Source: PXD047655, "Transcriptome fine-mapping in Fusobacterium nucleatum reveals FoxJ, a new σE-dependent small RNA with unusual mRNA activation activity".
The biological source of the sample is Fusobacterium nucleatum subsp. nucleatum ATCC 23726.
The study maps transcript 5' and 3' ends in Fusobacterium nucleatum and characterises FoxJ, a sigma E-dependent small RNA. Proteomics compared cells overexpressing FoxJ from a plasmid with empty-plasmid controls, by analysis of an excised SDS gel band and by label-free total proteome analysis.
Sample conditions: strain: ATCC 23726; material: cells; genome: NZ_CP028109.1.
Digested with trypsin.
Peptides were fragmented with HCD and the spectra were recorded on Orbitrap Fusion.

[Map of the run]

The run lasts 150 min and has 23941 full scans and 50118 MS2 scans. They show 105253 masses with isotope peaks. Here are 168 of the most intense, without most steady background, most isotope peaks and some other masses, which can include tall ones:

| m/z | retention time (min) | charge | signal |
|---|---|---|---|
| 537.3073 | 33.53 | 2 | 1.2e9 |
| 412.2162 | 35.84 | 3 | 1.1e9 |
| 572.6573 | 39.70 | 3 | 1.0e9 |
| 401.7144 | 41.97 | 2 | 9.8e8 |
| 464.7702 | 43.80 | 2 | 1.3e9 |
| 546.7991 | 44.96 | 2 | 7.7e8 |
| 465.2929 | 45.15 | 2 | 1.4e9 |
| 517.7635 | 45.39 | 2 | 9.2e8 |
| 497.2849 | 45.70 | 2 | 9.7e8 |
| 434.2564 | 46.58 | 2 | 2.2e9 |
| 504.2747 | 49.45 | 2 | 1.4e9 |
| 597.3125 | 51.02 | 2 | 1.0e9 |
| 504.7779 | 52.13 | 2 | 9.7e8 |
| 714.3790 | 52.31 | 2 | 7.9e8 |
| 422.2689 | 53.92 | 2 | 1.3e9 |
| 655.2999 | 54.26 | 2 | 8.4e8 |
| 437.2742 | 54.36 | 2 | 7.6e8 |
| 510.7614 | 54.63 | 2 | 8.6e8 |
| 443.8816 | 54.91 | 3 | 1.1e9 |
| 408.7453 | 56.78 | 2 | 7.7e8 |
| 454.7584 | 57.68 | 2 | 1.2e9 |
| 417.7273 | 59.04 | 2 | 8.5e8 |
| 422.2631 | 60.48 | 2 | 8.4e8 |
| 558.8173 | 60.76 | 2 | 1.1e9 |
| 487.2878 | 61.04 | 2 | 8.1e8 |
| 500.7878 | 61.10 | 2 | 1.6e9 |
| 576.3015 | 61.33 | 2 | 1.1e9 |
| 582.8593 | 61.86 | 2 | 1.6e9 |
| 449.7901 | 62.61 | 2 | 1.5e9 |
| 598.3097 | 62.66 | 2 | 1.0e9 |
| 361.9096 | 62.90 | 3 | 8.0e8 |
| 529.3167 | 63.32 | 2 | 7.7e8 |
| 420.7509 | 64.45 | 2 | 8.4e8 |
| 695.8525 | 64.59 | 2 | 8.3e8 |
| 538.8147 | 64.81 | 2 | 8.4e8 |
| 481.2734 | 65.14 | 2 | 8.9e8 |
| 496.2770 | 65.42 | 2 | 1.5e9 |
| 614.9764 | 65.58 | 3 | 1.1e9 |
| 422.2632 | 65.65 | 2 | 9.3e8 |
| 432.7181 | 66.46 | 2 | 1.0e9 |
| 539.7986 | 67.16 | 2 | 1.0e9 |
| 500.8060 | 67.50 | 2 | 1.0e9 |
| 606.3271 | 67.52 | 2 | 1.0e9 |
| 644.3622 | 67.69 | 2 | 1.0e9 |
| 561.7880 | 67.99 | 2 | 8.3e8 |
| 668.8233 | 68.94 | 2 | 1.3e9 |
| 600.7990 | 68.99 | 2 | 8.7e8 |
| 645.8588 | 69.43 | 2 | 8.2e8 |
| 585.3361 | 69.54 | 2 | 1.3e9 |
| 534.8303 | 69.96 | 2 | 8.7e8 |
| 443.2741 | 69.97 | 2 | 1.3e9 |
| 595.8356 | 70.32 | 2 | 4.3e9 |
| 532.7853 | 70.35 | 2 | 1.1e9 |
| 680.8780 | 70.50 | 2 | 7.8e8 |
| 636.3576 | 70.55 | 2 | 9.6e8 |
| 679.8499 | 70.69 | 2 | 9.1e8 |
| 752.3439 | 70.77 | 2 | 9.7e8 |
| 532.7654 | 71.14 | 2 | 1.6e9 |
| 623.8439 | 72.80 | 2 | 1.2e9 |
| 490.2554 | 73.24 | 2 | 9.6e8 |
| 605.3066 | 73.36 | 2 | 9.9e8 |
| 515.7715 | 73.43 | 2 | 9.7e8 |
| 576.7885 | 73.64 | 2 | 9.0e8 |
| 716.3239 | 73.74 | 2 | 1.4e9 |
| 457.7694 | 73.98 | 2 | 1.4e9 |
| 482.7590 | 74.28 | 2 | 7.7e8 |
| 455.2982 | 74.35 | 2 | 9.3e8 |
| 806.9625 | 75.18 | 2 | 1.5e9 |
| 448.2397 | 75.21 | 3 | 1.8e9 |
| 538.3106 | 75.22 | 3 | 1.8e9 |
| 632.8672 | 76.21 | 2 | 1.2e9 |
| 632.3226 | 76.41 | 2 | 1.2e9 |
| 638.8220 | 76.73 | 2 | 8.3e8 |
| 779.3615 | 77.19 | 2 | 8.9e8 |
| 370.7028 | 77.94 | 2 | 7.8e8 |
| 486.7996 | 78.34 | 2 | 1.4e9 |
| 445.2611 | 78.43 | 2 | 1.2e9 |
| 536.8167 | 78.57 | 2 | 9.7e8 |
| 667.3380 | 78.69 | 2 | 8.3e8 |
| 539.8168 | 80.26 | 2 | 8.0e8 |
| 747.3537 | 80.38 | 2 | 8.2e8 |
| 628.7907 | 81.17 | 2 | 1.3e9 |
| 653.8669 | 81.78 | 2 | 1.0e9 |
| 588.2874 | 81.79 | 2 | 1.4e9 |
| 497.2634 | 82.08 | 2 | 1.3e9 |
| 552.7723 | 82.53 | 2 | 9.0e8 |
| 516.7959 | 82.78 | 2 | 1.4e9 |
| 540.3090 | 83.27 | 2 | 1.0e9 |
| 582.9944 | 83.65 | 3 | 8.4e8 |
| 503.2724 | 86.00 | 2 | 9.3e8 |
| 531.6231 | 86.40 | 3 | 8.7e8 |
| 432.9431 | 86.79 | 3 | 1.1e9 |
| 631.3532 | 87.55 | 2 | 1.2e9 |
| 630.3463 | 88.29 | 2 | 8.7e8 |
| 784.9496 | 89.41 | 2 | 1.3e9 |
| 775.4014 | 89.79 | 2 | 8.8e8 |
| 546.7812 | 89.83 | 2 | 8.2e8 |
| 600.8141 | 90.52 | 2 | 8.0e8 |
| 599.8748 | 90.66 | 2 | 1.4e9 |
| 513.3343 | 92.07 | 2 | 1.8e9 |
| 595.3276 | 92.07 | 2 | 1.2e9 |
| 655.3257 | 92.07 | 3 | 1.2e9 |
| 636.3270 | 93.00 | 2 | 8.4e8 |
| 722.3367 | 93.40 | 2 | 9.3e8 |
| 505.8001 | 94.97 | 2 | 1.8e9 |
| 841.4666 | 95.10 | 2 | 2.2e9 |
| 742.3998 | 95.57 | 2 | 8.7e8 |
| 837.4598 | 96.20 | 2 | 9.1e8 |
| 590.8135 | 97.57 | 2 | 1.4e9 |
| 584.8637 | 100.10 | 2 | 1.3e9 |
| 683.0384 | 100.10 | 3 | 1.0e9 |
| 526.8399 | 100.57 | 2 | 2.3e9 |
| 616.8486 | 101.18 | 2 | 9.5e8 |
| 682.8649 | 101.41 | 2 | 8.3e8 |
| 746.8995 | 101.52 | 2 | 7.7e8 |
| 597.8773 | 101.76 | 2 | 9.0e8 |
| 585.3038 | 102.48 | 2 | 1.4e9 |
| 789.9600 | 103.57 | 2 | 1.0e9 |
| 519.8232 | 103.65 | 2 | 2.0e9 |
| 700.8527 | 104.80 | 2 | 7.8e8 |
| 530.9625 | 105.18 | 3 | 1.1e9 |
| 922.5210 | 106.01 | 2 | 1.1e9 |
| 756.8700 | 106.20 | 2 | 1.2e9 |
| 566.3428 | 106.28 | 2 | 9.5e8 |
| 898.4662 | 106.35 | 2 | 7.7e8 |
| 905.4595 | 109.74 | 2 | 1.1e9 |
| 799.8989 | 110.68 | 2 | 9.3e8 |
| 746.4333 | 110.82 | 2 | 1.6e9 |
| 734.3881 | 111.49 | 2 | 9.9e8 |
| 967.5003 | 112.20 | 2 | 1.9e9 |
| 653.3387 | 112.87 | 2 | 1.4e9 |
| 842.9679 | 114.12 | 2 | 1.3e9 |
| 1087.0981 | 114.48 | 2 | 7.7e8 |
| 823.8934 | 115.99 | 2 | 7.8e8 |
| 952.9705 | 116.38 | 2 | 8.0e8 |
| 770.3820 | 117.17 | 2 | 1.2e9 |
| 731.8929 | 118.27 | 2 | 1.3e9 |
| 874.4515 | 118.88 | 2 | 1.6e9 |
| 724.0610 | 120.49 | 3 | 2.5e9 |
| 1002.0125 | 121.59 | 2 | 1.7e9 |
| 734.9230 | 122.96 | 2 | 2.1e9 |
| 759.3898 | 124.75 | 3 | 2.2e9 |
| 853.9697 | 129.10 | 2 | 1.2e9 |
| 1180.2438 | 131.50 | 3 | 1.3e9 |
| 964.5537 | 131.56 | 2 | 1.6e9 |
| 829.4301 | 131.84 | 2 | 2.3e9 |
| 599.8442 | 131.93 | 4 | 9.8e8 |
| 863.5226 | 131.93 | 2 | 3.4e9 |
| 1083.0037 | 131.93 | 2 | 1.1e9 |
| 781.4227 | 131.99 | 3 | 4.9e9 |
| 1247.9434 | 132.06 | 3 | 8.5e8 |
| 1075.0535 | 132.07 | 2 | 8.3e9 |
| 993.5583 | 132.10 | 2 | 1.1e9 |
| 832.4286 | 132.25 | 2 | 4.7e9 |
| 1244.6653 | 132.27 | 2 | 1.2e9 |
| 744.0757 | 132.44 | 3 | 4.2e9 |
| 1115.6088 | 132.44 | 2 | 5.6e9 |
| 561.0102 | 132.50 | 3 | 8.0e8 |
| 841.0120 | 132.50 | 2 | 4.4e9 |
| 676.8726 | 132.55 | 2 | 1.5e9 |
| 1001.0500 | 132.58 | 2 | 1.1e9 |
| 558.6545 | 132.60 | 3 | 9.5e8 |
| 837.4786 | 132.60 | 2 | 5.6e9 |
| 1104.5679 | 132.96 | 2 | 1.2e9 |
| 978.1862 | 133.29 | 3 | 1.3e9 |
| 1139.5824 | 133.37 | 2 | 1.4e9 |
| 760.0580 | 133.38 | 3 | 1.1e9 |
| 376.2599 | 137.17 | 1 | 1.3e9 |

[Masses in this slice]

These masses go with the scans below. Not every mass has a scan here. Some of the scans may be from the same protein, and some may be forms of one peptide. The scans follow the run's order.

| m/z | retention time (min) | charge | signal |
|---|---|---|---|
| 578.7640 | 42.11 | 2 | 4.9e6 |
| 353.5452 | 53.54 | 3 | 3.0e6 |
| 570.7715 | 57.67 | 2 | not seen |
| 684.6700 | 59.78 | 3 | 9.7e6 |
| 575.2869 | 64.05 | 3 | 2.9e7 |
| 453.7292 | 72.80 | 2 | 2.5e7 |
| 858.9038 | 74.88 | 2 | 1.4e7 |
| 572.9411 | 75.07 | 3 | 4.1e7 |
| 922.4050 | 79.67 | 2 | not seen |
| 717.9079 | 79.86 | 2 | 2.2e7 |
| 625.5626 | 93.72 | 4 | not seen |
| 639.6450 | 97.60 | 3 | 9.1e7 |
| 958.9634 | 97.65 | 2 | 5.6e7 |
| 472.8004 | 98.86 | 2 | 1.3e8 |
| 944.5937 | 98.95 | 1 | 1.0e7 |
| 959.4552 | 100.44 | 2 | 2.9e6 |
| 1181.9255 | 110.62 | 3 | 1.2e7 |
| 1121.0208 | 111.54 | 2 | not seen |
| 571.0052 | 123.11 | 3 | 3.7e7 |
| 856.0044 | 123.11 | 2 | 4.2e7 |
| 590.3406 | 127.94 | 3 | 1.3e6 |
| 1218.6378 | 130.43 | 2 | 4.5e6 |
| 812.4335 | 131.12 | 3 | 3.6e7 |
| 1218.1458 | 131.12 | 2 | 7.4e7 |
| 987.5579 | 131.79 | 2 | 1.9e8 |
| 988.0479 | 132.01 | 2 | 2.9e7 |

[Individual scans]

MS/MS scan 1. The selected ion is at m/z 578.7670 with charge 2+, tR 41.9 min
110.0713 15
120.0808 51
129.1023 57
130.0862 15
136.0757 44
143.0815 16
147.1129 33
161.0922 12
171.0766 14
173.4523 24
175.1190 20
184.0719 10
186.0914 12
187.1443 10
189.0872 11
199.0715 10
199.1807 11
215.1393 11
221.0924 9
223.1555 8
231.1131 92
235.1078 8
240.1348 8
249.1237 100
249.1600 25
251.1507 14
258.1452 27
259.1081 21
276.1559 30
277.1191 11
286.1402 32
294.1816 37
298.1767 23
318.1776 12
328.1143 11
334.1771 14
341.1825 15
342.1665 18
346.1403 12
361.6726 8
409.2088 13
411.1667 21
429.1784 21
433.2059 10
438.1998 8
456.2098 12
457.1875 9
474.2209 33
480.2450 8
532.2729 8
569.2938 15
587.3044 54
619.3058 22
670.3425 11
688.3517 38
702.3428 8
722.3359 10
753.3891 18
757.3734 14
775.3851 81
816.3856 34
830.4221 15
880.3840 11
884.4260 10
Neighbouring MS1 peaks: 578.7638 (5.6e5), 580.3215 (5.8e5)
Assignment: LYNM[Oxidation]SVEER
Assignment confidence: 90%
Protein: Glycosyltransferase, group 1 family protein (HMPREF0397_1952, D5RFG7)
Peak assignments:
m/z 175.1190: y1
m/z 433.2059: y3
m/z 532.2729: y4
m/z 619.3058: y5
m/z 880.3840: y7
m/z 702.3428: y6-CH4SO
m/z 816.3856: y7-CH4SO
m/z 249.1600: a2
m/z 136.0757: imm Y

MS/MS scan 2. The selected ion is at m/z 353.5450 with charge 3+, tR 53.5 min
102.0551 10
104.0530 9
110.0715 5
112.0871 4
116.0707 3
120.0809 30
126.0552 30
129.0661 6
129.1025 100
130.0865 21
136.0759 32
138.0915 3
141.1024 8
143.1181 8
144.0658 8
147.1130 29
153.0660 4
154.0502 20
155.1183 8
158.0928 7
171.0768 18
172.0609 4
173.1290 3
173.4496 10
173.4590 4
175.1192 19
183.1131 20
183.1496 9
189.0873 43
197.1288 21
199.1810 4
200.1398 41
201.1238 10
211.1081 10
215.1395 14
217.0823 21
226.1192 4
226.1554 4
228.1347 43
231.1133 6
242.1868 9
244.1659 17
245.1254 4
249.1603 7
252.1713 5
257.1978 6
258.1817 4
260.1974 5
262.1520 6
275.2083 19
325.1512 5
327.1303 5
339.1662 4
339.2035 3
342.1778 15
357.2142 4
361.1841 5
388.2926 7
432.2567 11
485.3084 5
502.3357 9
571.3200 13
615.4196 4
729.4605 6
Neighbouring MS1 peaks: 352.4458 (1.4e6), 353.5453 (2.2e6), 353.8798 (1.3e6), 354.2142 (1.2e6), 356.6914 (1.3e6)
Assignment: SEININIKK
Assignment confidence: 99%
Protein: Uncharacterized protein (HMPREF0397_2084, D5RFU9)
Peak assignments:
m/z 147.1130: y1
m/z 275.2083: y2
m/z 388.2926: y3
m/z 502.3357: y4
m/z 615.4196: y5
m/z 729.4605: y6
m/z 217.0823: b2
m/z 129.1025: y1-H2O
m/z 130.0865: y1-NH3
m/z 257.1978: y2-H2O
m/z 258.1817: y2-NH3
m/z 485.3084: y4-NH3
m/z 189.0873: a2
m/z 342.1778: int NIN
m/z 102.0551: imm E

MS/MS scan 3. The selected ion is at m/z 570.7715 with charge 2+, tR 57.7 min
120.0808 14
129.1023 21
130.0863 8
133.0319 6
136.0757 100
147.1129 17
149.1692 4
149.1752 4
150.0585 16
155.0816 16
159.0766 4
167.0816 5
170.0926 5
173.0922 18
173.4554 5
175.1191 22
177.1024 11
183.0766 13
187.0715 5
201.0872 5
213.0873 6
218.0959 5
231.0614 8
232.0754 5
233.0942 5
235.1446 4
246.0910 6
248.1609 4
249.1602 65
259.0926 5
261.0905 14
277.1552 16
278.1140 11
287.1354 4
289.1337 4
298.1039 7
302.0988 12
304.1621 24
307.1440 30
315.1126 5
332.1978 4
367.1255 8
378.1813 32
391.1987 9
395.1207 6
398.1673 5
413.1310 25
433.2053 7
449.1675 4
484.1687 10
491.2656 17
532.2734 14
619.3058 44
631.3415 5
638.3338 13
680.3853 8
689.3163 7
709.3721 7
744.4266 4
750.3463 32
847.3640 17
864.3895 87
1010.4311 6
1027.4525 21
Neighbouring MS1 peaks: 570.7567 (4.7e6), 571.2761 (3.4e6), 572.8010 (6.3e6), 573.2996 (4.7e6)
Against scan 1, this peptide measures about 15.99 Da lighter. Recurring here: that scan's y1, y3, y4 and y5. Moved by the same mass: scan 1's y7 to 864.3895.
Assignment: LYNMSVEER
Assignment confidence: 99%
Protein: Glycosyltransferase, group 1 family protein (HMPREF0397_1952, D5RFG7)
Peak assignments:
m/z 175.1191: y1
m/z 304.1621: y2
m/z 433.2053: y3
m/z 532.2734: y4
m/z 619.3058: y5
m/z 750.3463: y6
m/z 864.3895: y7
m/z 1027.4525: y8
m/z 277.1552: b2
m/z 391.1987: b3
m/z 287.1354: y2-NH3
m/z 847.3640: y7-NH3
m/z 1010.4311: y8-NH3
m/z 249.1602: a2
m/z 218.0959: int NM-CO
m/z 246.0910: int NM
m/z 259.0926: int EE
m/z 278.1140: int YN
m/z 136.0757: imm Y
Likely also present: EADDAFIAC[Carbamidomethyl]K (2+), giving y1 147.1129, b2 201.0872, y2 307.1440, y3 378.1813, y4 491.2656, y5 638.3338, y6 709.3721

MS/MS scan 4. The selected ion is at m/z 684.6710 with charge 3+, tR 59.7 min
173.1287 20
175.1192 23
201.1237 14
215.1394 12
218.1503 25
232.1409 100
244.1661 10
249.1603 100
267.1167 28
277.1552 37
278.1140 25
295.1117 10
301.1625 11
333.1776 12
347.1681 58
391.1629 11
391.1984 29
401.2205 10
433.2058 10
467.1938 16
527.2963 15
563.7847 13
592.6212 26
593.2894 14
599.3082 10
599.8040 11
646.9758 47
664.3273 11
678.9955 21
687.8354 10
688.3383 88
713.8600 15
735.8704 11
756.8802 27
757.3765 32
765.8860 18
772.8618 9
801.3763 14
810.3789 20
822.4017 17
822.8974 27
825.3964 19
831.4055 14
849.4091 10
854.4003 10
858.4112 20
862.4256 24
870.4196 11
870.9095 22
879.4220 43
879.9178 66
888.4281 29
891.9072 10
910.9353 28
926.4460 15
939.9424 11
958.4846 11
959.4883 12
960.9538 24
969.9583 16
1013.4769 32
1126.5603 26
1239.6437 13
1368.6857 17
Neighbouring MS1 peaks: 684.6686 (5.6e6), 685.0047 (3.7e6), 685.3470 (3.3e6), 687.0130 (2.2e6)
Against scan 3, the neutral mass is about 911.46 Da heavier. The peaks in common include scan 3's b2, b3 and y1.
Assignment: LYNMSVEEREQLGRN[Deamidated]GR
Assignment confidence: 99%
Protein: Glycosyltransferase, group 1 family protein (HMPREF0397_1952, D5RFG7)
Peak assignments:
m/z 175.1192: y1
m/z 232.1409: y2
m/z 347.1681: y3
m/z 401.2205: y7++
m/z 765.8860: y13++
m/z 831.4055: y14++
m/z 888.4281: y15++
m/z 592.6212: y15+++
m/z 969.9583: y16++
m/z 646.9758: y16+++
m/z 277.1552: b2
m/z 391.1984: b3
m/z 910.9353: b15++
m/z 599.3082: y10-H2O++
m/z 599.8040: y10-NH3++
m/z 664.3273: y11-NH3++
m/z 713.8600: y12-NH3++
m/z 756.8802: y13-H2O++
m/z 757.3765: y13-NH3++
m/z 822.4017: y14-H2O++
m/z 822.8974: y14-NH3++
m/z 879.4220: y15-H2O++
m/z 879.9178: y15-NH3++
m/z 960.9538: y16-H2O++
m/z 249.1603: a2
m/z 678.9955: prec-NH3+++
m/z 278.1140: int YN
m/z 527.2963: int REQL

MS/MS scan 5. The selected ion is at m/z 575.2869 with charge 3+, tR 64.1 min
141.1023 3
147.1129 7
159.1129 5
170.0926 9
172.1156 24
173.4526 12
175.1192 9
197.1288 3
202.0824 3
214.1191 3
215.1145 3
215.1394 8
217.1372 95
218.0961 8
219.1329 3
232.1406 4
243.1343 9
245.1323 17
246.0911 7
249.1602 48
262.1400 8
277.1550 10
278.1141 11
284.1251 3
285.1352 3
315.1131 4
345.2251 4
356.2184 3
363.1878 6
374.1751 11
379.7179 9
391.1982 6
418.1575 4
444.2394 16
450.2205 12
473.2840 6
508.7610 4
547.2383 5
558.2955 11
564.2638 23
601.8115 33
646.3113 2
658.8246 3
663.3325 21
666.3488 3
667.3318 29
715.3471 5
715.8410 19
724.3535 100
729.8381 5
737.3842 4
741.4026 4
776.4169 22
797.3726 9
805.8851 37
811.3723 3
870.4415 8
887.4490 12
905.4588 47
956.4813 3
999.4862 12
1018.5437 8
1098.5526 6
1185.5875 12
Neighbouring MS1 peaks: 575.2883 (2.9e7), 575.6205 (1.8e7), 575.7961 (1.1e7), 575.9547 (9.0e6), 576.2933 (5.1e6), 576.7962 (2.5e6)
Compared with scan 3, this peptide measures about 583.31 Da heavier. Recurring here: scan 3's b2, b3 and y1.
Assignment: LYNMSVEEREQLGR
Assignment confidence: 99%
Protein: Glycosyltransferase, group 1 family protein (HMPREF0397_1952, D5RFG7)
Peak assignments:
m/z 175.1192: y1
m/z 232.1406: y2
m/z 345.2251: y3
m/z 473.2840: y4
m/z 379.7179: y6++
m/z 444.2394: y7++
m/z 508.7610: y8++
m/z 558.2955: y9++
m/z 601.8115: y10++
m/z 667.3318: y11++
m/z 724.3535: y12++
m/z 805.8851: y13++
m/z 277.1550: b2
m/z 391.1982: b3
m/z 215.1145: y2-NH3
m/z 741.4026: y6-NH3
m/z 870.4415: y7-NH3
m/z 999.4862: y8-NH3
m/z 1098.5526: y9-NH3
m/z 1185.5875: y10-NH3
m/z 658.8246: y11-NH3++
m/z 715.3471: y12-H2O++
m/z 715.8410: y12-NH3++
m/z 797.3726: y13-NH3++
m/z 374.1751: b3-NH3
m/z 249.1602: a2
m/z 218.0961: int NM-CO
m/z 246.0911: int NM
m/z 278.1141: int YN

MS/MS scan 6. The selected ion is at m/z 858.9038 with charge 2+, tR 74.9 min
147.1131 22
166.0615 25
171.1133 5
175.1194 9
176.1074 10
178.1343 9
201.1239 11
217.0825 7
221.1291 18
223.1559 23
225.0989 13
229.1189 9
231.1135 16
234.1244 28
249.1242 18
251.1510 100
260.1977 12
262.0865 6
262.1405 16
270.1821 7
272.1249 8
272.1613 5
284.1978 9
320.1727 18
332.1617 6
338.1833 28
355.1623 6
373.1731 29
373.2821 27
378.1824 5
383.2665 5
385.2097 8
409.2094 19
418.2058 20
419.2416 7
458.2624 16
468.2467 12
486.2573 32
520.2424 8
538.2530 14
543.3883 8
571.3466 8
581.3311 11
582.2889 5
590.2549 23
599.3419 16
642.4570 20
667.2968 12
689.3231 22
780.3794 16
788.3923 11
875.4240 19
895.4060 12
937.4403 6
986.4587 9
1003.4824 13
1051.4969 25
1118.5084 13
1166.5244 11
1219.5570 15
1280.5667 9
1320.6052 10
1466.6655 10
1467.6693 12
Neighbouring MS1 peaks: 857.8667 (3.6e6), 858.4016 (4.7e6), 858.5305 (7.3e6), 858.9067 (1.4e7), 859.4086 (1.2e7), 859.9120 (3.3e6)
Assignment: LHSVNN[Deamidated]GVDLEEFDK
Assignment confidence: 98%
Protein: Glycosyltransferase, group 1 family protein (HMPREF0397_1952, D5RFG7)
Peak assignments:
m/z 147.1131: y1
m/z 262.1405: y2
m/z 409.2094: y3
m/z 538.2530: y4
m/z 667.2968: y5
m/z 780.3794: y6
m/z 895.4060: y7
m/z 1051.4969: y9
m/z 1166.5244: y10
m/z 1280.5667: y11
m/z 1466.6655: y13
m/z 251.1510: b2
m/z 338.1833: b3
m/z 937.4403: b9
m/z 520.2424: y4-H2O
m/z 320.1727: b3-H2O
m/z 419.2416: b4-H2O
m/z 223.1559: a2
m/z 272.1249: int N[Deamidated]GV
m/z 385.2097: int GVDL
m/z 1467.6693: y13 M+1

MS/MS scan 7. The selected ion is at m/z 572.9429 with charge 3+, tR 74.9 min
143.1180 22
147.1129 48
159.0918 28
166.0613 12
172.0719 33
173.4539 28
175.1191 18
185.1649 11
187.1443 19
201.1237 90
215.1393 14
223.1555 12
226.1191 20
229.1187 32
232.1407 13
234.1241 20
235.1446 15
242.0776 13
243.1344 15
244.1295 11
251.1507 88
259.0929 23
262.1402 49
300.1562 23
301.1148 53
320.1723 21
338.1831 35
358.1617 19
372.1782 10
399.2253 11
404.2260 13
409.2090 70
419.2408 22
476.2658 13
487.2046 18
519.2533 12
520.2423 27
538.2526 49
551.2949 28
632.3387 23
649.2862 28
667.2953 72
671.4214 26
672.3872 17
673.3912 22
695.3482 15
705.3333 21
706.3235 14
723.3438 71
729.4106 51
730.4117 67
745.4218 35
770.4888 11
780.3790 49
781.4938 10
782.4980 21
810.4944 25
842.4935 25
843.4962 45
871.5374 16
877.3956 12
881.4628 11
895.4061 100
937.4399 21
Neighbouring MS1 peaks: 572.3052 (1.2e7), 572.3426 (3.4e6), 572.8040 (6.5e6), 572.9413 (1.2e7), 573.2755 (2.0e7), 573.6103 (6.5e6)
The same neutral mass as scan 6, at another charge and at about the same time. Recurring here: scan 6's b9, y1, y2, y3, y4, y5, y6 and y7.
Assignment: LHSVNN[Deamidated]GVDLEEFDK
Assignment confidence: 95%
Protein: Glycosyltransferase, group 1 family protein (HMPREF0397_1952, D5RFG7)
Peak assignments:
m/z 147.1129: y1
m/z 262.1402: y2
m/z 409.2090: y3
m/z 538.2526: y4
m/z 667.2953: y5
m/z 780.3790: y6
m/z 895.4061: y7
m/z 251.1507: b2
m/z 338.1831: b3
m/z 551.2949: b5
m/z 723.3438: b7
m/z 937.4399: b9
m/z 244.1295: y2-H2O
m/z 520.2423: y4-H2O
m/z 877.3956: y7-H2O
m/z 320.1723: b3-H2O
m/z 419.2408: b4-H2O
m/z 705.3333: b7-H2O
m/z 706.3235: b7-NH3
m/z 223.1555: a2
m/z 695.3482: a7
m/z 201.1237: int DL-CO
m/z 215.1393: int LE-CO
m/z 229.1187: int DL
m/z 243.1344: int LE
m/z 259.0929: int EE
m/z 358.1617: int DLE
m/z 372.1782: int LEE
m/z 487.2046: int DLEE

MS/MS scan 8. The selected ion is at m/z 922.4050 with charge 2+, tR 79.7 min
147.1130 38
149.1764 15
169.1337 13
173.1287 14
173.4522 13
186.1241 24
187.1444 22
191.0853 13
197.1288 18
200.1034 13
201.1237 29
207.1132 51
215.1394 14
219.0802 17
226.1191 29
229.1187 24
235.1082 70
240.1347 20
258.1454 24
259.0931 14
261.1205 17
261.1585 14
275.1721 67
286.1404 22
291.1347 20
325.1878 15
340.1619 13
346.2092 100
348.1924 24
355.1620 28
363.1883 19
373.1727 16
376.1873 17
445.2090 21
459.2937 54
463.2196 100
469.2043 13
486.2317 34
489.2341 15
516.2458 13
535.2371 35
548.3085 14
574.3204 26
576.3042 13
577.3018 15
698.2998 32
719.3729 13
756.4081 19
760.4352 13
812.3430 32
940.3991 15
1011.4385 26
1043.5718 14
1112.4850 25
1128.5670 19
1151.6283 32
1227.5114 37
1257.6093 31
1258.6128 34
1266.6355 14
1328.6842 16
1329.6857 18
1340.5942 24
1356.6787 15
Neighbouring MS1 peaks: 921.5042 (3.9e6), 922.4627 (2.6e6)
Assignment: no peptide assigned

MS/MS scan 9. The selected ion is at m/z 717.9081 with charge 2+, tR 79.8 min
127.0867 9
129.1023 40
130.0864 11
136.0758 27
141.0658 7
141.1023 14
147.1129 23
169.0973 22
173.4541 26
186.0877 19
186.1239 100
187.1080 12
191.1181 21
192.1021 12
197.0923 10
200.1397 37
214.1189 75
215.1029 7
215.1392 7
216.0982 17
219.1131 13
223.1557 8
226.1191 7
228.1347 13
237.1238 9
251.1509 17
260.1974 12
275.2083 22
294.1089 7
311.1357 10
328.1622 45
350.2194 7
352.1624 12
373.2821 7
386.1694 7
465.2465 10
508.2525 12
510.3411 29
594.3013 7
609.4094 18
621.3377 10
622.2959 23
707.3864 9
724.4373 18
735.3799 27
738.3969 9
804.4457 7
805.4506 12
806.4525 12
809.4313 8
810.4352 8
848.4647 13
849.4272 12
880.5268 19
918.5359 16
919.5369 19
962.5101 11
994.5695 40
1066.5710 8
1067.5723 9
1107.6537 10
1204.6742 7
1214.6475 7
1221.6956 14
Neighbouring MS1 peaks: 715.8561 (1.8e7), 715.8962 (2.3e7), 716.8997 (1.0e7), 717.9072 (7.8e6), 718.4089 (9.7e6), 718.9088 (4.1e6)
Assignment: NVNINGVDVHILK
Assignment confidence: 99%
Protein: Glycosyltransferase, group 1 family protein (HMPREF0397_1952, D5RFG7)
Peak assignments:
m/z 147.1129: y1
m/z 260.1974: y2
m/z 373.2821: y3
m/z 510.3411: y4
m/z 609.4094: y5
m/z 724.4373: y6
m/z 880.5268: y8
m/z 994.5695: y9
m/z 1107.6537: y10
m/z 1221.6956: y11
m/z 214.1189: b2
m/z 328.1622: b3
m/z 129.1023: y1-H2O
m/z 130.0864: y1-NH3
m/z 1204.6742: y11-NH3
m/z 197.0923: b2-NH3
m/z 311.1357: b3-NH3
m/z 594.3013: b6-H2O
m/z 186.1239: a2
m/z 187.1080: int VD-CO
m/z 200.1397: int NI-CO
m/z 215.1029: int VD
m/z 223.1557: int HI-CO
m/z 228.1347: int NI
m/z 251.1509: int HI
m/z 350.2194: int VHI
m/z 352.1624: int DVH
m/z 386.1694: int NGVD
m/z 465.2465: int DVHI

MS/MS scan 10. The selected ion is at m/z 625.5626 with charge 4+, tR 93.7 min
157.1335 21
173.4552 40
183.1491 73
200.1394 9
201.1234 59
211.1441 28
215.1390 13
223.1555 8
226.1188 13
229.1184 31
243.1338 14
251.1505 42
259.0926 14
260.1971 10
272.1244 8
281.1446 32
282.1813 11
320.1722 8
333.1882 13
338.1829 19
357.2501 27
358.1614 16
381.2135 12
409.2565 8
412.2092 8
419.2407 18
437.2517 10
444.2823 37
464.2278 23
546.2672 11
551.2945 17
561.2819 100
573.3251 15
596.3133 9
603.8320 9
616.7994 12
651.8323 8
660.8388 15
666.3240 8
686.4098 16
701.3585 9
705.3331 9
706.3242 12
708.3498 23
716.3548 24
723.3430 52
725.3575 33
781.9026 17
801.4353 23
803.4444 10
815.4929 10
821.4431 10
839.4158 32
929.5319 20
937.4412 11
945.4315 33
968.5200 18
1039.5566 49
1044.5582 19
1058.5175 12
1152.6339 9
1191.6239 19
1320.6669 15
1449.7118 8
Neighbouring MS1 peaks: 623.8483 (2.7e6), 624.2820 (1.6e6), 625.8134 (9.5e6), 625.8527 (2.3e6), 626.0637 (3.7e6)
Relative to scan 7, the neutral mass is about 782.41 Da heavier. Shared peaks include scan 7's b2, b3, b5, b7 and b9. Shifted by that mass: that scan's y1 to 929.5319 (y8 here), y2 to 1044.5582 (y9 here), y3 to 1191.6239 (y10 here), y4 to 1320.6669 (y11 here), y5 to 1449.7118 (y12 here).
Assignment: LHSVNN[Deamidated]GVDLEEFDKDIESPIK
Assignment confidence: 95%
Protein: Glycosyltransferase, group 1 family protein (HMPREF0397_1952, D5RFG7)
Peak assignments:
m/z 260.1971: y2
m/z 357.2501: y3
m/z 444.2823: y4
m/z 573.3251: y5
m/z 686.4098: y6
m/z 801.4353: y7
m/z 929.5319: y8
m/z 1044.5582: y9
m/z 1191.6239: y10
m/z 596.3133: y10++
m/z 1320.6669: y11
m/z 660.8388: y11++
m/z 1449.7118: y12
m/z 725.3575: y12++
m/z 781.9026: y13++
m/z 839.4158: y14++
m/z 251.1505: b2
m/z 338.1829: b3
m/z 437.2517: b4
m/z 551.2945: b5
m/z 666.3240: b6
m/z 723.3430: b7
m/z 937.4412: b9
m/z 651.8323: y11-H2O++
m/z 716.3548: y12-H2O++
m/z 320.1722: b3-H2O
m/z 419.2407: b4-H2O
m/z 705.3331: b7-H2O
m/z 223.1555: a2
m/z 409.2565: a4
m/z 183.1491: int PI-CO
m/z 201.1234: int DL-CO
m/z 211.1441: int PI
m/z 215.1390: int LE-CO
m/z 229.1184: int DL
m/z 243.1338: int LE
m/z 259.0926: int EE
m/z 272.1244: int N[Deamidated]GV
m/z 358.1614: int DLE

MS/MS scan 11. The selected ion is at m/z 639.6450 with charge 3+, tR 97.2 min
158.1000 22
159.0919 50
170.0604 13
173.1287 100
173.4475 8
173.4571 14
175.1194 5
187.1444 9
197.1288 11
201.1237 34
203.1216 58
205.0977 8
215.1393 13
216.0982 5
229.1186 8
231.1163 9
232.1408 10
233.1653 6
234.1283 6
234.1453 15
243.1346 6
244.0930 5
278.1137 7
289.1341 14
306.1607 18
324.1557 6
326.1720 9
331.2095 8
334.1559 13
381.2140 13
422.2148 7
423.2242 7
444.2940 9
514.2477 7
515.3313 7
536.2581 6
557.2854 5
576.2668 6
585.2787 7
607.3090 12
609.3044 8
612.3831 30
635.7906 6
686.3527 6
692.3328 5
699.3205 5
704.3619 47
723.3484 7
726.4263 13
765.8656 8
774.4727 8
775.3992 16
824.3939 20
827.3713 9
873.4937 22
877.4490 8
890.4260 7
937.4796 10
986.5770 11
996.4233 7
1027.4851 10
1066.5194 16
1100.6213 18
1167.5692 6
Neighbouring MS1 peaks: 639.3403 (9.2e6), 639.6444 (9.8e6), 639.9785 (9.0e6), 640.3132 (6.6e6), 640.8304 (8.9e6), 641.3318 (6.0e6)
Assignment: SIWFINEHDAPPEFSK
Assignment confidence: 99%
Protein: Glycosyltransferase, group 1 family protein (HMPREF0397_1952, D5RFG7)
Peak assignments:
m/z 234.1453: y2
m/z 381.2140: y3
m/z 607.3090: y5
m/z 704.3619: y6
m/z 775.3992: y7
m/z 635.7906: y11++
m/z 692.3328: y12++
m/z 765.8656: y13++
m/z 201.1237: b2
m/z 686.3527: y6-H2O
m/z 173.1287: a2
m/z 324.1557: int PPE
m/z 159.0919: imm W
Likely also present: MVYGGLGHNIFNPALVGR (3+), giving y1 175.1194, b2 231.1163, y2 232.1408, y3 331.2095, y4 444.2940, y5 515.3313, y6 612.3831, y7 726.4263, y8 873.4937, y9 986.5770, y10 1100.6213

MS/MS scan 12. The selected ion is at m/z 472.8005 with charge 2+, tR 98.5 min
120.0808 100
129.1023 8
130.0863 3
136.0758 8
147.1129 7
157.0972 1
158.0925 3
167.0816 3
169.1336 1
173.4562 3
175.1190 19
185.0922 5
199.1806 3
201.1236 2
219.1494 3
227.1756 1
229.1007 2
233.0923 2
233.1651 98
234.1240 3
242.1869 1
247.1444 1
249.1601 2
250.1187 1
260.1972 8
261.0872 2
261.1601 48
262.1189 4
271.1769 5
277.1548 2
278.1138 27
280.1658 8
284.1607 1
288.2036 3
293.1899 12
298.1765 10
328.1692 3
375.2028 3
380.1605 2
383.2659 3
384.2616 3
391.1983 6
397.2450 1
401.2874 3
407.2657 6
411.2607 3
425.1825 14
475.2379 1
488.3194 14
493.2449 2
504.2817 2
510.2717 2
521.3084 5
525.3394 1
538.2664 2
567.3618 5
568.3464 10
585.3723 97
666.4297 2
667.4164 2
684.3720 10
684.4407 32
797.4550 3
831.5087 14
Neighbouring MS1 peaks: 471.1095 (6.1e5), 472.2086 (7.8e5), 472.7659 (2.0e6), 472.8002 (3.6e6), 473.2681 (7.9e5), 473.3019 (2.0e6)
Assignment: IFVPSLLR
Assignment confidence: 99%
Protein: Glycosyltransferase, group 1 family protein (HMPREF0397_1952, D5RFG7)
Peak assignments:
m/z 175.1190: y1
m/z 288.2036: y2
m/z 401.2874: y3
m/z 488.3194: y4
m/z 585.3723: y5
m/z 293.1899: y5++
m/z 684.4407: y6
m/z 831.5087: y7
m/z 261.1601: b2
m/z 158.0925: y1-NH3
m/z 271.1769: y2-NH3
m/z 384.2616: y3-NH3
m/z 567.3618: y5-H2O
m/z 568.3464: y5-NH3
m/z 666.4297: y6-H2O
m/z 667.4164: y6-NH3
m/z 233.1651: a2
m/z 157.0972: int PS-CO
m/z 167.0816: int PS-H2O
m/z 185.0922: int PS
m/z 199.1806: int LL-CO
m/z 201.1236: int SL
m/z 219.1494: int FV-CO
m/z 227.1756: int LL
m/z 247.1444: int FV
m/z 280.1658: int PSL-H2O
m/z 284.1607: int VPS
m/z 298.1765: int PSL
m/z 397.2450: int VPSL
m/z 411.2607: int PSLL
m/z 120.0808: imm F

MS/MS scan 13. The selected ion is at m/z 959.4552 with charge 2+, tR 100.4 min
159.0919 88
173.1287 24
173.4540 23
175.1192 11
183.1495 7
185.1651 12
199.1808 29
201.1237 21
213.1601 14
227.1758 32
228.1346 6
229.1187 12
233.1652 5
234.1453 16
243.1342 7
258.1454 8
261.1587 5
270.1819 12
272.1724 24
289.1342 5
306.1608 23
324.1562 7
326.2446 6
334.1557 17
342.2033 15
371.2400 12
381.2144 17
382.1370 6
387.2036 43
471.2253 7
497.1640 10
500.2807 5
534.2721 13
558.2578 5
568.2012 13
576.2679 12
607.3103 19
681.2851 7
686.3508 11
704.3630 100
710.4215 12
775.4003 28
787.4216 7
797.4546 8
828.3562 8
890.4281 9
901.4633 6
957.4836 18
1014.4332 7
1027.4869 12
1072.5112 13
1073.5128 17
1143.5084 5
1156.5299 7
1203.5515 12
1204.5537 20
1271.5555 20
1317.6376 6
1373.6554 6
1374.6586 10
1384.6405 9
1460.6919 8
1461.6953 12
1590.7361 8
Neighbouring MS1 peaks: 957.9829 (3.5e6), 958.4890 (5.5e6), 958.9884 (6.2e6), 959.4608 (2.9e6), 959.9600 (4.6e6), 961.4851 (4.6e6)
Compared with scan 11, the neutral mass is about 0.98 Da heavier. Shared peaks include that scan's b2, y2, y3, y5, y6 and y7.
Assignment: SIWFIN[Deamidated]EHDAPPEFSK
Assignment confidence: 99%
Protein: Glycosyltransferase, group 1 family protein (HMPREF0397_1952, D5RFG7)
Peak assignments:
m/z 234.1453: y2
m/z 381.2144: y3
m/z 607.3103: y5
m/z 704.3630: y6
m/z 775.4003: y7
m/z 890.4281: y8
m/z 1027.4869: y9
m/z 1156.5299: y10
m/z 1271.5555: y11
m/z 1384.6405: y12
m/z 201.1237: b2
m/z 387.2036: b3
m/z 534.2721: b4
m/z 1143.5084: b9
m/z 686.3508: y6-H2O
m/z 173.1287: a2
m/z 229.1187: int IN[Deamidated]
m/z 233.1652: int FI-CO
m/z 261.1587: int FI
m/z 306.1608: int WF-CO
m/z 324.1562: int PPE
m/z 334.1557: int WF
m/z 382.1370: int N[Deamidated]EH
m/z 471.2253: int PPEF
m/z 497.1640: int N[Deamidated]EHD
m/z 558.2578: int PPEFS
m/z 159.0919: imm W

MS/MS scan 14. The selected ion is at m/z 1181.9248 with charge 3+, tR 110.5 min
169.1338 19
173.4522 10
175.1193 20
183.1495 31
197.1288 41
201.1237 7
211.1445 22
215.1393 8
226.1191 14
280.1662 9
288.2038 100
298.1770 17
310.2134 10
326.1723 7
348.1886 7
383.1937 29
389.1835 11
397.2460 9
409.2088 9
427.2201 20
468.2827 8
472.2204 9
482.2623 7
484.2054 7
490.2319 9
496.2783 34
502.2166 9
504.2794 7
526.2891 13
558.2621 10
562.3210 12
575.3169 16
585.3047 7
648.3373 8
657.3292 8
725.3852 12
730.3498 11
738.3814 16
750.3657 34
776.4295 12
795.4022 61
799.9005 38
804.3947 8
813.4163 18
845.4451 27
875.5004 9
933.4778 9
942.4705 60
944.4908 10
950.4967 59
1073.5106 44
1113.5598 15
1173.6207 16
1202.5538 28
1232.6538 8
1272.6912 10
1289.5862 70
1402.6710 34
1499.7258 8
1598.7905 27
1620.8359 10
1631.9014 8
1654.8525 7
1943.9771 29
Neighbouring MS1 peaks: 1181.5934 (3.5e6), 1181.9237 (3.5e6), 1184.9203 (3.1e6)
Assignment: not identified

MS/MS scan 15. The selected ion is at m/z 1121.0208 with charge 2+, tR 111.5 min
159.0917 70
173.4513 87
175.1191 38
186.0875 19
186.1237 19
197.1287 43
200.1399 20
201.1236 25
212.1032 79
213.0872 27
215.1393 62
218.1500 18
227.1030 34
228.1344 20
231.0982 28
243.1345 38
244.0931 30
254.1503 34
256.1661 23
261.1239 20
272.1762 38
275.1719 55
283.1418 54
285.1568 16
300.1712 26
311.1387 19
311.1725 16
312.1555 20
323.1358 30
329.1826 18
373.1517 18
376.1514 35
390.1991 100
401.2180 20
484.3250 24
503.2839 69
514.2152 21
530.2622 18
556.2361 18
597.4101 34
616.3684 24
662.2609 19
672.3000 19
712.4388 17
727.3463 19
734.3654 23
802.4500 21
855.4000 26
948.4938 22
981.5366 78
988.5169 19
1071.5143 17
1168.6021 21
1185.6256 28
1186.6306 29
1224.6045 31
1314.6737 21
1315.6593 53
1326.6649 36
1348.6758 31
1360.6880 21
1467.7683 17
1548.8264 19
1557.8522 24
Assignment: not identified

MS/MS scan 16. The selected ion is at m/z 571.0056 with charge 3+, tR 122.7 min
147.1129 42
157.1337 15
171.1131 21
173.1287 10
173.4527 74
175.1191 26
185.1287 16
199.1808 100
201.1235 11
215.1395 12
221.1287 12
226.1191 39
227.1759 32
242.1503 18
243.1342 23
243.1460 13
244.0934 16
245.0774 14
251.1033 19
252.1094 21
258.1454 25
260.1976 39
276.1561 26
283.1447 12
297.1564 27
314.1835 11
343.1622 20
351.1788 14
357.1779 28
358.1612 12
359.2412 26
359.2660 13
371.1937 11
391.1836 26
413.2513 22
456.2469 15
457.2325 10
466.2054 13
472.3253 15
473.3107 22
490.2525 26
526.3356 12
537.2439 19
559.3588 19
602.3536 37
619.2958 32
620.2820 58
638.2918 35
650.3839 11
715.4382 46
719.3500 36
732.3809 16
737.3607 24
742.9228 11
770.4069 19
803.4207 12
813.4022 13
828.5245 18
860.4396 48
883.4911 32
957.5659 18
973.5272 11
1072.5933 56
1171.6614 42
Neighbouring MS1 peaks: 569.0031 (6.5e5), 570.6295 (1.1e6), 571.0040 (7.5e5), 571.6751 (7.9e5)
Assignment: ILANKVDEIIENVLK
Assignment confidence: 99%
Protein: Glycosyltransferase, group 1 family protein (HMPREF0397_1952, D5RFG7)
Peak assignments:
m/z 147.1129: y1
m/z 260.1976: y2
m/z 359.2660: y3
m/z 473.3107: y4
m/z 602.3536: y5
m/z 715.4382: y6
m/z 828.5245: y7
m/z 957.5659: y8
m/z 1072.5933: y9
m/z 1171.6614: y10
m/z 650.3839: y11++
m/z 742.9228: y13++
m/z 227.1759: b2
m/z 883.4911: b8
m/z 199.1808: a2
m/z 314.1835: int ANK
m/z 343.1622: int ENV
m/z 357.1779: int IEN
m/z 358.1612: int DEI
m/z 413.2513: int ANKV
m/z 456.2469: int IENV
m/z 457.2325: int VDEI

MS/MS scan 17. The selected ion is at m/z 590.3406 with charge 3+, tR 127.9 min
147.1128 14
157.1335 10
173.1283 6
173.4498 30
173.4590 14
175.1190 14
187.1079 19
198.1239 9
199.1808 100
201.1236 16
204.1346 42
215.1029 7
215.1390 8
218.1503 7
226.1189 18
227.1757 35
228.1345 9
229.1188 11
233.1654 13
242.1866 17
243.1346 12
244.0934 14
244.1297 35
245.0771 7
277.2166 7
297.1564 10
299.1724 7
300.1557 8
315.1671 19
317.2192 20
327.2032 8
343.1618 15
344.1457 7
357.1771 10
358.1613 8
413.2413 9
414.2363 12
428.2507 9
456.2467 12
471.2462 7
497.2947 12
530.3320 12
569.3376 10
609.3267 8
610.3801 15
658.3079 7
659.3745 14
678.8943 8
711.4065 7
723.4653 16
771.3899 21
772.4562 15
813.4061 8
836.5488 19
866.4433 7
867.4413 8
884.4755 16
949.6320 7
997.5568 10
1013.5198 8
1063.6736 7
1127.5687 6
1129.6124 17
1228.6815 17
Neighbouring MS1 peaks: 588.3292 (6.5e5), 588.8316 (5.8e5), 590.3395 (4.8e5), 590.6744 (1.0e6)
Assignment: ILAN[Deamidated]KVDEIIENVLKG
Assignment confidence: 95%
Protein: Glycosyltransferase, group 1 family protein (HMPREF0397_1952, D5RFG7)
Peak assignments:
m/z 204.1346: y2
m/z 317.2192: y3
m/z 530.3320: y5
m/z 659.3745: y6
m/z 772.4562: y7
m/z 1129.6124: y10
m/z 1228.6815: y11
m/z 678.8943: y12++
m/z 227.1757: b2
m/z 413.2413: b4
m/z 884.4755: b8
m/z 997.5568: b9
m/z 187.1079: y2-NH3
m/z 867.4413: b8-NH3
m/z 199.1808: a2
m/z 300.1557: int LAN[Deamidated]
m/z 315.1671: int AN[Deamidated]K
m/z 327.2032: int NVL
m/z 343.1618: int ENV
m/z 344.1457: int VDE
m/z 357.1771: int IEN
m/z 358.1613: int DEI
m/z 414.2363: int AN[Deamidated]KV
m/z 428.2507: int LAN[Deamidated]K
m/z 456.2467: int IENV
m/z 471.2462: int DEII

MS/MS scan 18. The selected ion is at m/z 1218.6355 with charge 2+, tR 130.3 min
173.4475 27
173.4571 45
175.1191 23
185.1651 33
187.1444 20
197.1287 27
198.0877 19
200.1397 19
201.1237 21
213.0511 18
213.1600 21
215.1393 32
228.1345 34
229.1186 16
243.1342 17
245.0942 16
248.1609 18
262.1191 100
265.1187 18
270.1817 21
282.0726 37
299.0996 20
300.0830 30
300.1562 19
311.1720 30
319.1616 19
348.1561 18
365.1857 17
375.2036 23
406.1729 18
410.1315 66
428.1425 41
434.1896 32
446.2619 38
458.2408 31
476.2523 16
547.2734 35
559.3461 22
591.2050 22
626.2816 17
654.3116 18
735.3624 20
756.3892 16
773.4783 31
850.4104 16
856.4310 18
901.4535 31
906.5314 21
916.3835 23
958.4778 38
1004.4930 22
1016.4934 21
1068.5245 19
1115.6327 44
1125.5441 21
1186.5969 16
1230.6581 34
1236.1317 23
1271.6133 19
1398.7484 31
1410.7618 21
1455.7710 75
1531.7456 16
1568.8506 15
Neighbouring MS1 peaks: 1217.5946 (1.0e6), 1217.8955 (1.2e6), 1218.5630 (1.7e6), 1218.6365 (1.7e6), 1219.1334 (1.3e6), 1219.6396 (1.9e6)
Assignment: FNITYTGAIGPAN[Deamidated]NLDTLLDLAK
Assignment confidence: 95%
Protein: Glycosyltransferase, group 1 family protein (HMPREF0397_1952, D5RFG7)
Peak assignments:
m/z 446.2619: y4
m/z 559.3461: y5
m/z 773.4783: y7
m/z 1115.6327: y10
m/z 1230.6581: y11
m/z 1398.7484: y13
m/z 1455.7710: y14
m/z 1568.8506: y15
m/z 262.1191: b2
m/z 375.2036: b3
m/z 476.2523: b4
m/z 200.1397: y2-H2O
m/z 201.1237: y2-NH3
m/z 245.0942: b2-NH3
m/z 458.2408: b4-H2O
m/z 850.4104: b8-H2O
m/z 1531.7456: b15-NH3
m/z 300.1562: int DLA
m/z 626.2816: int PAN[Deamidated]NLD

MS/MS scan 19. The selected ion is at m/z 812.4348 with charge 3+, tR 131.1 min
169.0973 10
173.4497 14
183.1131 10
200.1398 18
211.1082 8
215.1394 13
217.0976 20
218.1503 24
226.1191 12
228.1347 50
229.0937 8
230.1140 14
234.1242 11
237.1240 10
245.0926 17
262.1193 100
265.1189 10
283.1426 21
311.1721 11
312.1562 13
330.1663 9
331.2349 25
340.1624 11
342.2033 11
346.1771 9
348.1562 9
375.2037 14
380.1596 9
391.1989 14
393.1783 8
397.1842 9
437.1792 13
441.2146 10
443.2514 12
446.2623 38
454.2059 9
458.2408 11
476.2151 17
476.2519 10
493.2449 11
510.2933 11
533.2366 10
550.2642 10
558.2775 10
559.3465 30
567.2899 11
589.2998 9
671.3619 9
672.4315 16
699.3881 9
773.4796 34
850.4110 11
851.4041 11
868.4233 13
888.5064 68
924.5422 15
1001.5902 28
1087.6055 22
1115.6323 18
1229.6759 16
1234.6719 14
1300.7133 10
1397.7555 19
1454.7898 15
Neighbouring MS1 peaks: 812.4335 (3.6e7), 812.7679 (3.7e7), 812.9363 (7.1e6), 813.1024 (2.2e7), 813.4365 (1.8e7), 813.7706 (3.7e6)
Against scan 18, the neutral mass is about 0.97 Da lighter. The peaks in common include that scan's b2, b3, b4, y4, y5, y7 and y10. Shifted by that mass: that scan's y11 to 1229.6759, y13 to 1397.7555, y14 to 1454.7898.
Assignment: FNITYTGAIGPANNLDTLLDLAK
Assignment confidence: 99%
Protein: Glycosyltransferase, group 1 family protein (HMPREF0397_1952, D5RFG7)
Peak assignments:
m/z 218.1503: y2
m/z 331.2349: y3
m/z 446.2623: y4
m/z 559.3465: y5
m/z 672.4315: y6
m/z 773.4796: y7
m/z 888.5064: y8
m/z 1001.5902: y9
m/z 1115.6323: y10
m/z 1229.6759: y11
m/z 1300.7133: y12
m/z 1397.7555: y13
m/z 699.3881: y13++
m/z 1454.7898: y14
m/z 262.1193: b2
m/z 375.2037: b3
m/z 476.2519: b4
m/z 868.4233: b8
m/z 200.1398: y2-H2O
m/z 245.0926: b2-NH3
m/z 458.2408: b4-H2O
m/z 850.4110: b8-H2O
m/z 234.1242: a2
m/z 169.0973: int PA
m/z 215.1394: int IT
m/z 226.1191: int GPA
m/z 228.1347: int NI
m/z 229.0937: int NN
m/z 230.1140: int TGA
m/z 237.1240: int TY-CO
m/z 265.1189: int TY
m/z 283.1426: int PAN
m/z 312.1562: int LDT-H2O
m/z 330.1663: int LDT
m/z 340.1624: int GPAN
m/z 342.2033: int LLD
m/z 393.1783: int YTGA
m/z 397.1842: int PANN
m/z 443.2514: int LDTL

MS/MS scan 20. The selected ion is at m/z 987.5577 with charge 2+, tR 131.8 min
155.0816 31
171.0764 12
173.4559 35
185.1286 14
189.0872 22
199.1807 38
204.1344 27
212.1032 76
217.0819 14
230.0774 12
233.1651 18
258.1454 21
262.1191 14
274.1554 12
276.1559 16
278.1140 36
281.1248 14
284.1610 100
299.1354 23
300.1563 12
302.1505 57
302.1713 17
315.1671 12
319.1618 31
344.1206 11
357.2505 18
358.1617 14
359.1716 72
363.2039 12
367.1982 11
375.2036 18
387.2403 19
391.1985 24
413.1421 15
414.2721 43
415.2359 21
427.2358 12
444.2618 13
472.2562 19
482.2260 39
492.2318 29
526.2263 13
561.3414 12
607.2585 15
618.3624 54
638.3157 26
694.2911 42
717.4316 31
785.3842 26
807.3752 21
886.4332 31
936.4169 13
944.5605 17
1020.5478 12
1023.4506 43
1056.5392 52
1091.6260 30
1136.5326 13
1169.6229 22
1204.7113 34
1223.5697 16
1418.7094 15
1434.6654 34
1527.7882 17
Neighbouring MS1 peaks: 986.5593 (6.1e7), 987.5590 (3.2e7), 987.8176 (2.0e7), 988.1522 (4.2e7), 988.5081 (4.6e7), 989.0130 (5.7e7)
Assignment: LIDNNSIIFNIVGFGPLK
Assignment confidence: 90%
Protein: Glycosyltransferase, group 1 family protein (HMPREF0397_1952, D5RFG7)
Peak assignments:
m/z 357.2505: y3
m/z 414.2721: y4
m/z 561.3414: y5
m/z 618.3624: y6
m/z 717.4316: y7
m/z 944.5605: y9
m/z 1091.6260: y10
m/z 1204.7113: y11
m/z 199.1807: a2

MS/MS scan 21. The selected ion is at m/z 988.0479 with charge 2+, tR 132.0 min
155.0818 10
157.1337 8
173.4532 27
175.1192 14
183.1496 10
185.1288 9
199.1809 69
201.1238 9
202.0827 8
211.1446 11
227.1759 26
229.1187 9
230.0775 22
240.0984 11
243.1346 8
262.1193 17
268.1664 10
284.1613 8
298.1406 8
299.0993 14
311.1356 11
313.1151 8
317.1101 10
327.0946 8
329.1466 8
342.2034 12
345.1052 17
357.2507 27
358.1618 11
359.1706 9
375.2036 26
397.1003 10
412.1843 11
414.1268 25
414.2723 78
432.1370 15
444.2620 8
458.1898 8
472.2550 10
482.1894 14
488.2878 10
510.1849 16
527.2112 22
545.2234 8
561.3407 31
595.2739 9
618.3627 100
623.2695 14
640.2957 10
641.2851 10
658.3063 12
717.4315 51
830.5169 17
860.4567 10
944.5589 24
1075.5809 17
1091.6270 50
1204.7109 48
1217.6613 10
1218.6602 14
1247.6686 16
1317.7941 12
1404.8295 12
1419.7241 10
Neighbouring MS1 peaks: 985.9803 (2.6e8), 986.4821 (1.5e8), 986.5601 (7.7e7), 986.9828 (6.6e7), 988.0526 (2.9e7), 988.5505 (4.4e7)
Against scan 20, the neutral mass is about 0.98 Da heavier. Recurring here: scan 20's y3, y4, y5, y6, y7, y9, y10 and y11.
Assignment: LIDN[Deamidated]NSIIFNIVGFGPLK
Assignment confidence: 75%
Alternative assignments: LIDNN[Deamidated]SIIFNIVGFGPLK (prob. 20%)
Protein: Glycosyltransferase, group 1 family protein (HMPREF0397_1952, D5RFG7)
Peak assignments (first sequence):
m/z 357.2507: y3
m/z 414.2723: y4
m/z 561.3407: y5
m/z 618.3627: y6
m/z 717.4315: y7
m/z 830.5169: y8
m/z 944.5589: y9
m/z 1091.6270: y10
m/z 1204.7109: y11
m/z 1317.7941: y12
m/z 1404.8295: y13
m/z 227.1759: b2
m/z 342.2034: b3
m/z 658.3063: b6
m/z 640.2957: b6-H2O
m/z 641.2851: b6-NH3
m/z 199.1809: a2
m/z 155.0818: int GP
m/z 183.1496: int PL-CO
m/z 201.1238: int SI
m/z 202.0827: int NS
m/z 211.1446: int PL
m/z 229.1187: int ID
m/z 230.0775: int N[Deamidated]N
m/z 262.1193: int FN
m/z 268.1664: int GPL
m/z 299.0993: int N[Deamidated]NS-H2O
m/z 317.1101: int N[Deamidated]NS
m/z 345.1052: int DN[Deamidated]N
m/z 359.1706: int GFGP
m/z 375.2036: int IFN
m/z 432.1370: int DN[Deamidated]NS
m/z 458.1898: int IDN[Deamidated]N
m/z 488.2878: int IIFN

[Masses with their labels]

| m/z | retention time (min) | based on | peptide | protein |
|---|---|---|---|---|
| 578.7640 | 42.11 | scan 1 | LYNM[Oxidation]SVEER | Glycosyltransferase, group 1 family protein (D5RFG7) |
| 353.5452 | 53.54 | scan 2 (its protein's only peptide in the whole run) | SEININIKK | Uncharacterized protein (D5RFU9) (rests on one peptide) |
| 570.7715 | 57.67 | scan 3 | LYNMSVEER | Glycosyltransferase, group 1 family protein (D5RFG7) |
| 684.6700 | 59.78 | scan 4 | LYNMSVEEREQLGRN[Deamidated]GR | Glycosyltransferase, group 1 family protein (D5RFG7) |
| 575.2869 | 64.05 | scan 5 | LYNMSVEEREQLGR | Glycosyltransferase, group 1 family protein (D5RFG7) |
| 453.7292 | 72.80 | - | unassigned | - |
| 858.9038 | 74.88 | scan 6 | LHSVNN[Deamidated]GVDLEEFDK | Glycosyltransferase, group 1 family protein (D5RFG7) |
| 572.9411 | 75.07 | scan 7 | LHSVNN[Deamidated]GVDLEEFDK | Glycosyltransferase, group 1 family protein (D5RFG7) |
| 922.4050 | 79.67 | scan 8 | unassigned | - |
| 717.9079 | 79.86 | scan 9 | NVNINGVDVHILK | Glycosyltransferase, group 1 family protein (D5RFG7) |
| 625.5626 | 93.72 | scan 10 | LHSVNN[Deamidated]GVDLEEFDKDIESPIK | Glycosyltransferase, group 1 family protein (D5RFG7) |
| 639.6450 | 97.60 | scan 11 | SIWFINEHDAPPEFSK | Glycosyltransferase, group 1 family protein (D5RFG7) |
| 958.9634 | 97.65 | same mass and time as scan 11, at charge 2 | SIWFINEHDAPPEFSK | Glycosyltransferase, group 1 family protein (D5RFG7) |
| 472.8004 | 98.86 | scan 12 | IFVPSLLR | Glycosyltransferase, group 1 family protein (D5RFG7) |
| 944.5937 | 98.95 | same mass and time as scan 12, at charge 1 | IFVPSLLR | Glycosyltransferase, group 1 family protein (D5RFG7) |
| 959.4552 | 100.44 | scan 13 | SIWFIN[Deamidated]EHDAPPEFSK | Glycosyltransferase, group 1 family protein (D5RFG7) |
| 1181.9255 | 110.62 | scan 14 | unassigned | - |
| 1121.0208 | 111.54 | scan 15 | unassigned | - |
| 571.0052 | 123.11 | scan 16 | ILANKVDEIIENVLK | Glycosyltransferase, group 1 family protein (D5RFG7) |
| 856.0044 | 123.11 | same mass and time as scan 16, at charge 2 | ILANKVDEIIENVLK | Glycosyltransferase, group 1 family protein (D5RFG7) |
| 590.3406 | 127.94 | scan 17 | ILAN[Deamidated]KVDEIIENVLKG | Glycosyltransferase, group 1 family protein (D5RFG7) |
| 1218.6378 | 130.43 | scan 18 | FNITYTGAIGPAN[Deamidated]NLDTLLDLAK | Glycosyltransferase, group 1 family protein (D5RFG7) |
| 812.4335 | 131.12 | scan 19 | FNITYTGAIGPANNLDTLLDLAK | Glycosyltransferase, group 1 family protein (D5RFG7) |
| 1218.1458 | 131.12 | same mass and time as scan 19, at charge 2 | FNITYTGAIGPANNLDTLLDLAK | Glycosyltransferase, group 1 family protein (D5RFG7) |
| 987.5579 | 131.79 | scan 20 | LIDNNSIIFNIVGFGPLK | Glycosyltransferase, group 1 family protein (D5RFG7) |
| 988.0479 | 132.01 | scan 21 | LIDN[Deamidated]NSIIFNIVGFGPLK (site uncertain) | Glycosyltransferase, group 1 family protein (D5RFG7) |

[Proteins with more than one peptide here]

- Scans 1, 3, 4, 5, 6, 7, 9, 10, 11, 12, 13, 16, 17, 18, 19, 20 and 21: 12 peptides of Glycosyltransferase, group 1 family protein (HMPREF0397_1952, D5RFG7). These scans cover residues 3-18, 61-73, 194-215, 221-261, 285-292, 361-377 and 388-403 of its 403 residues.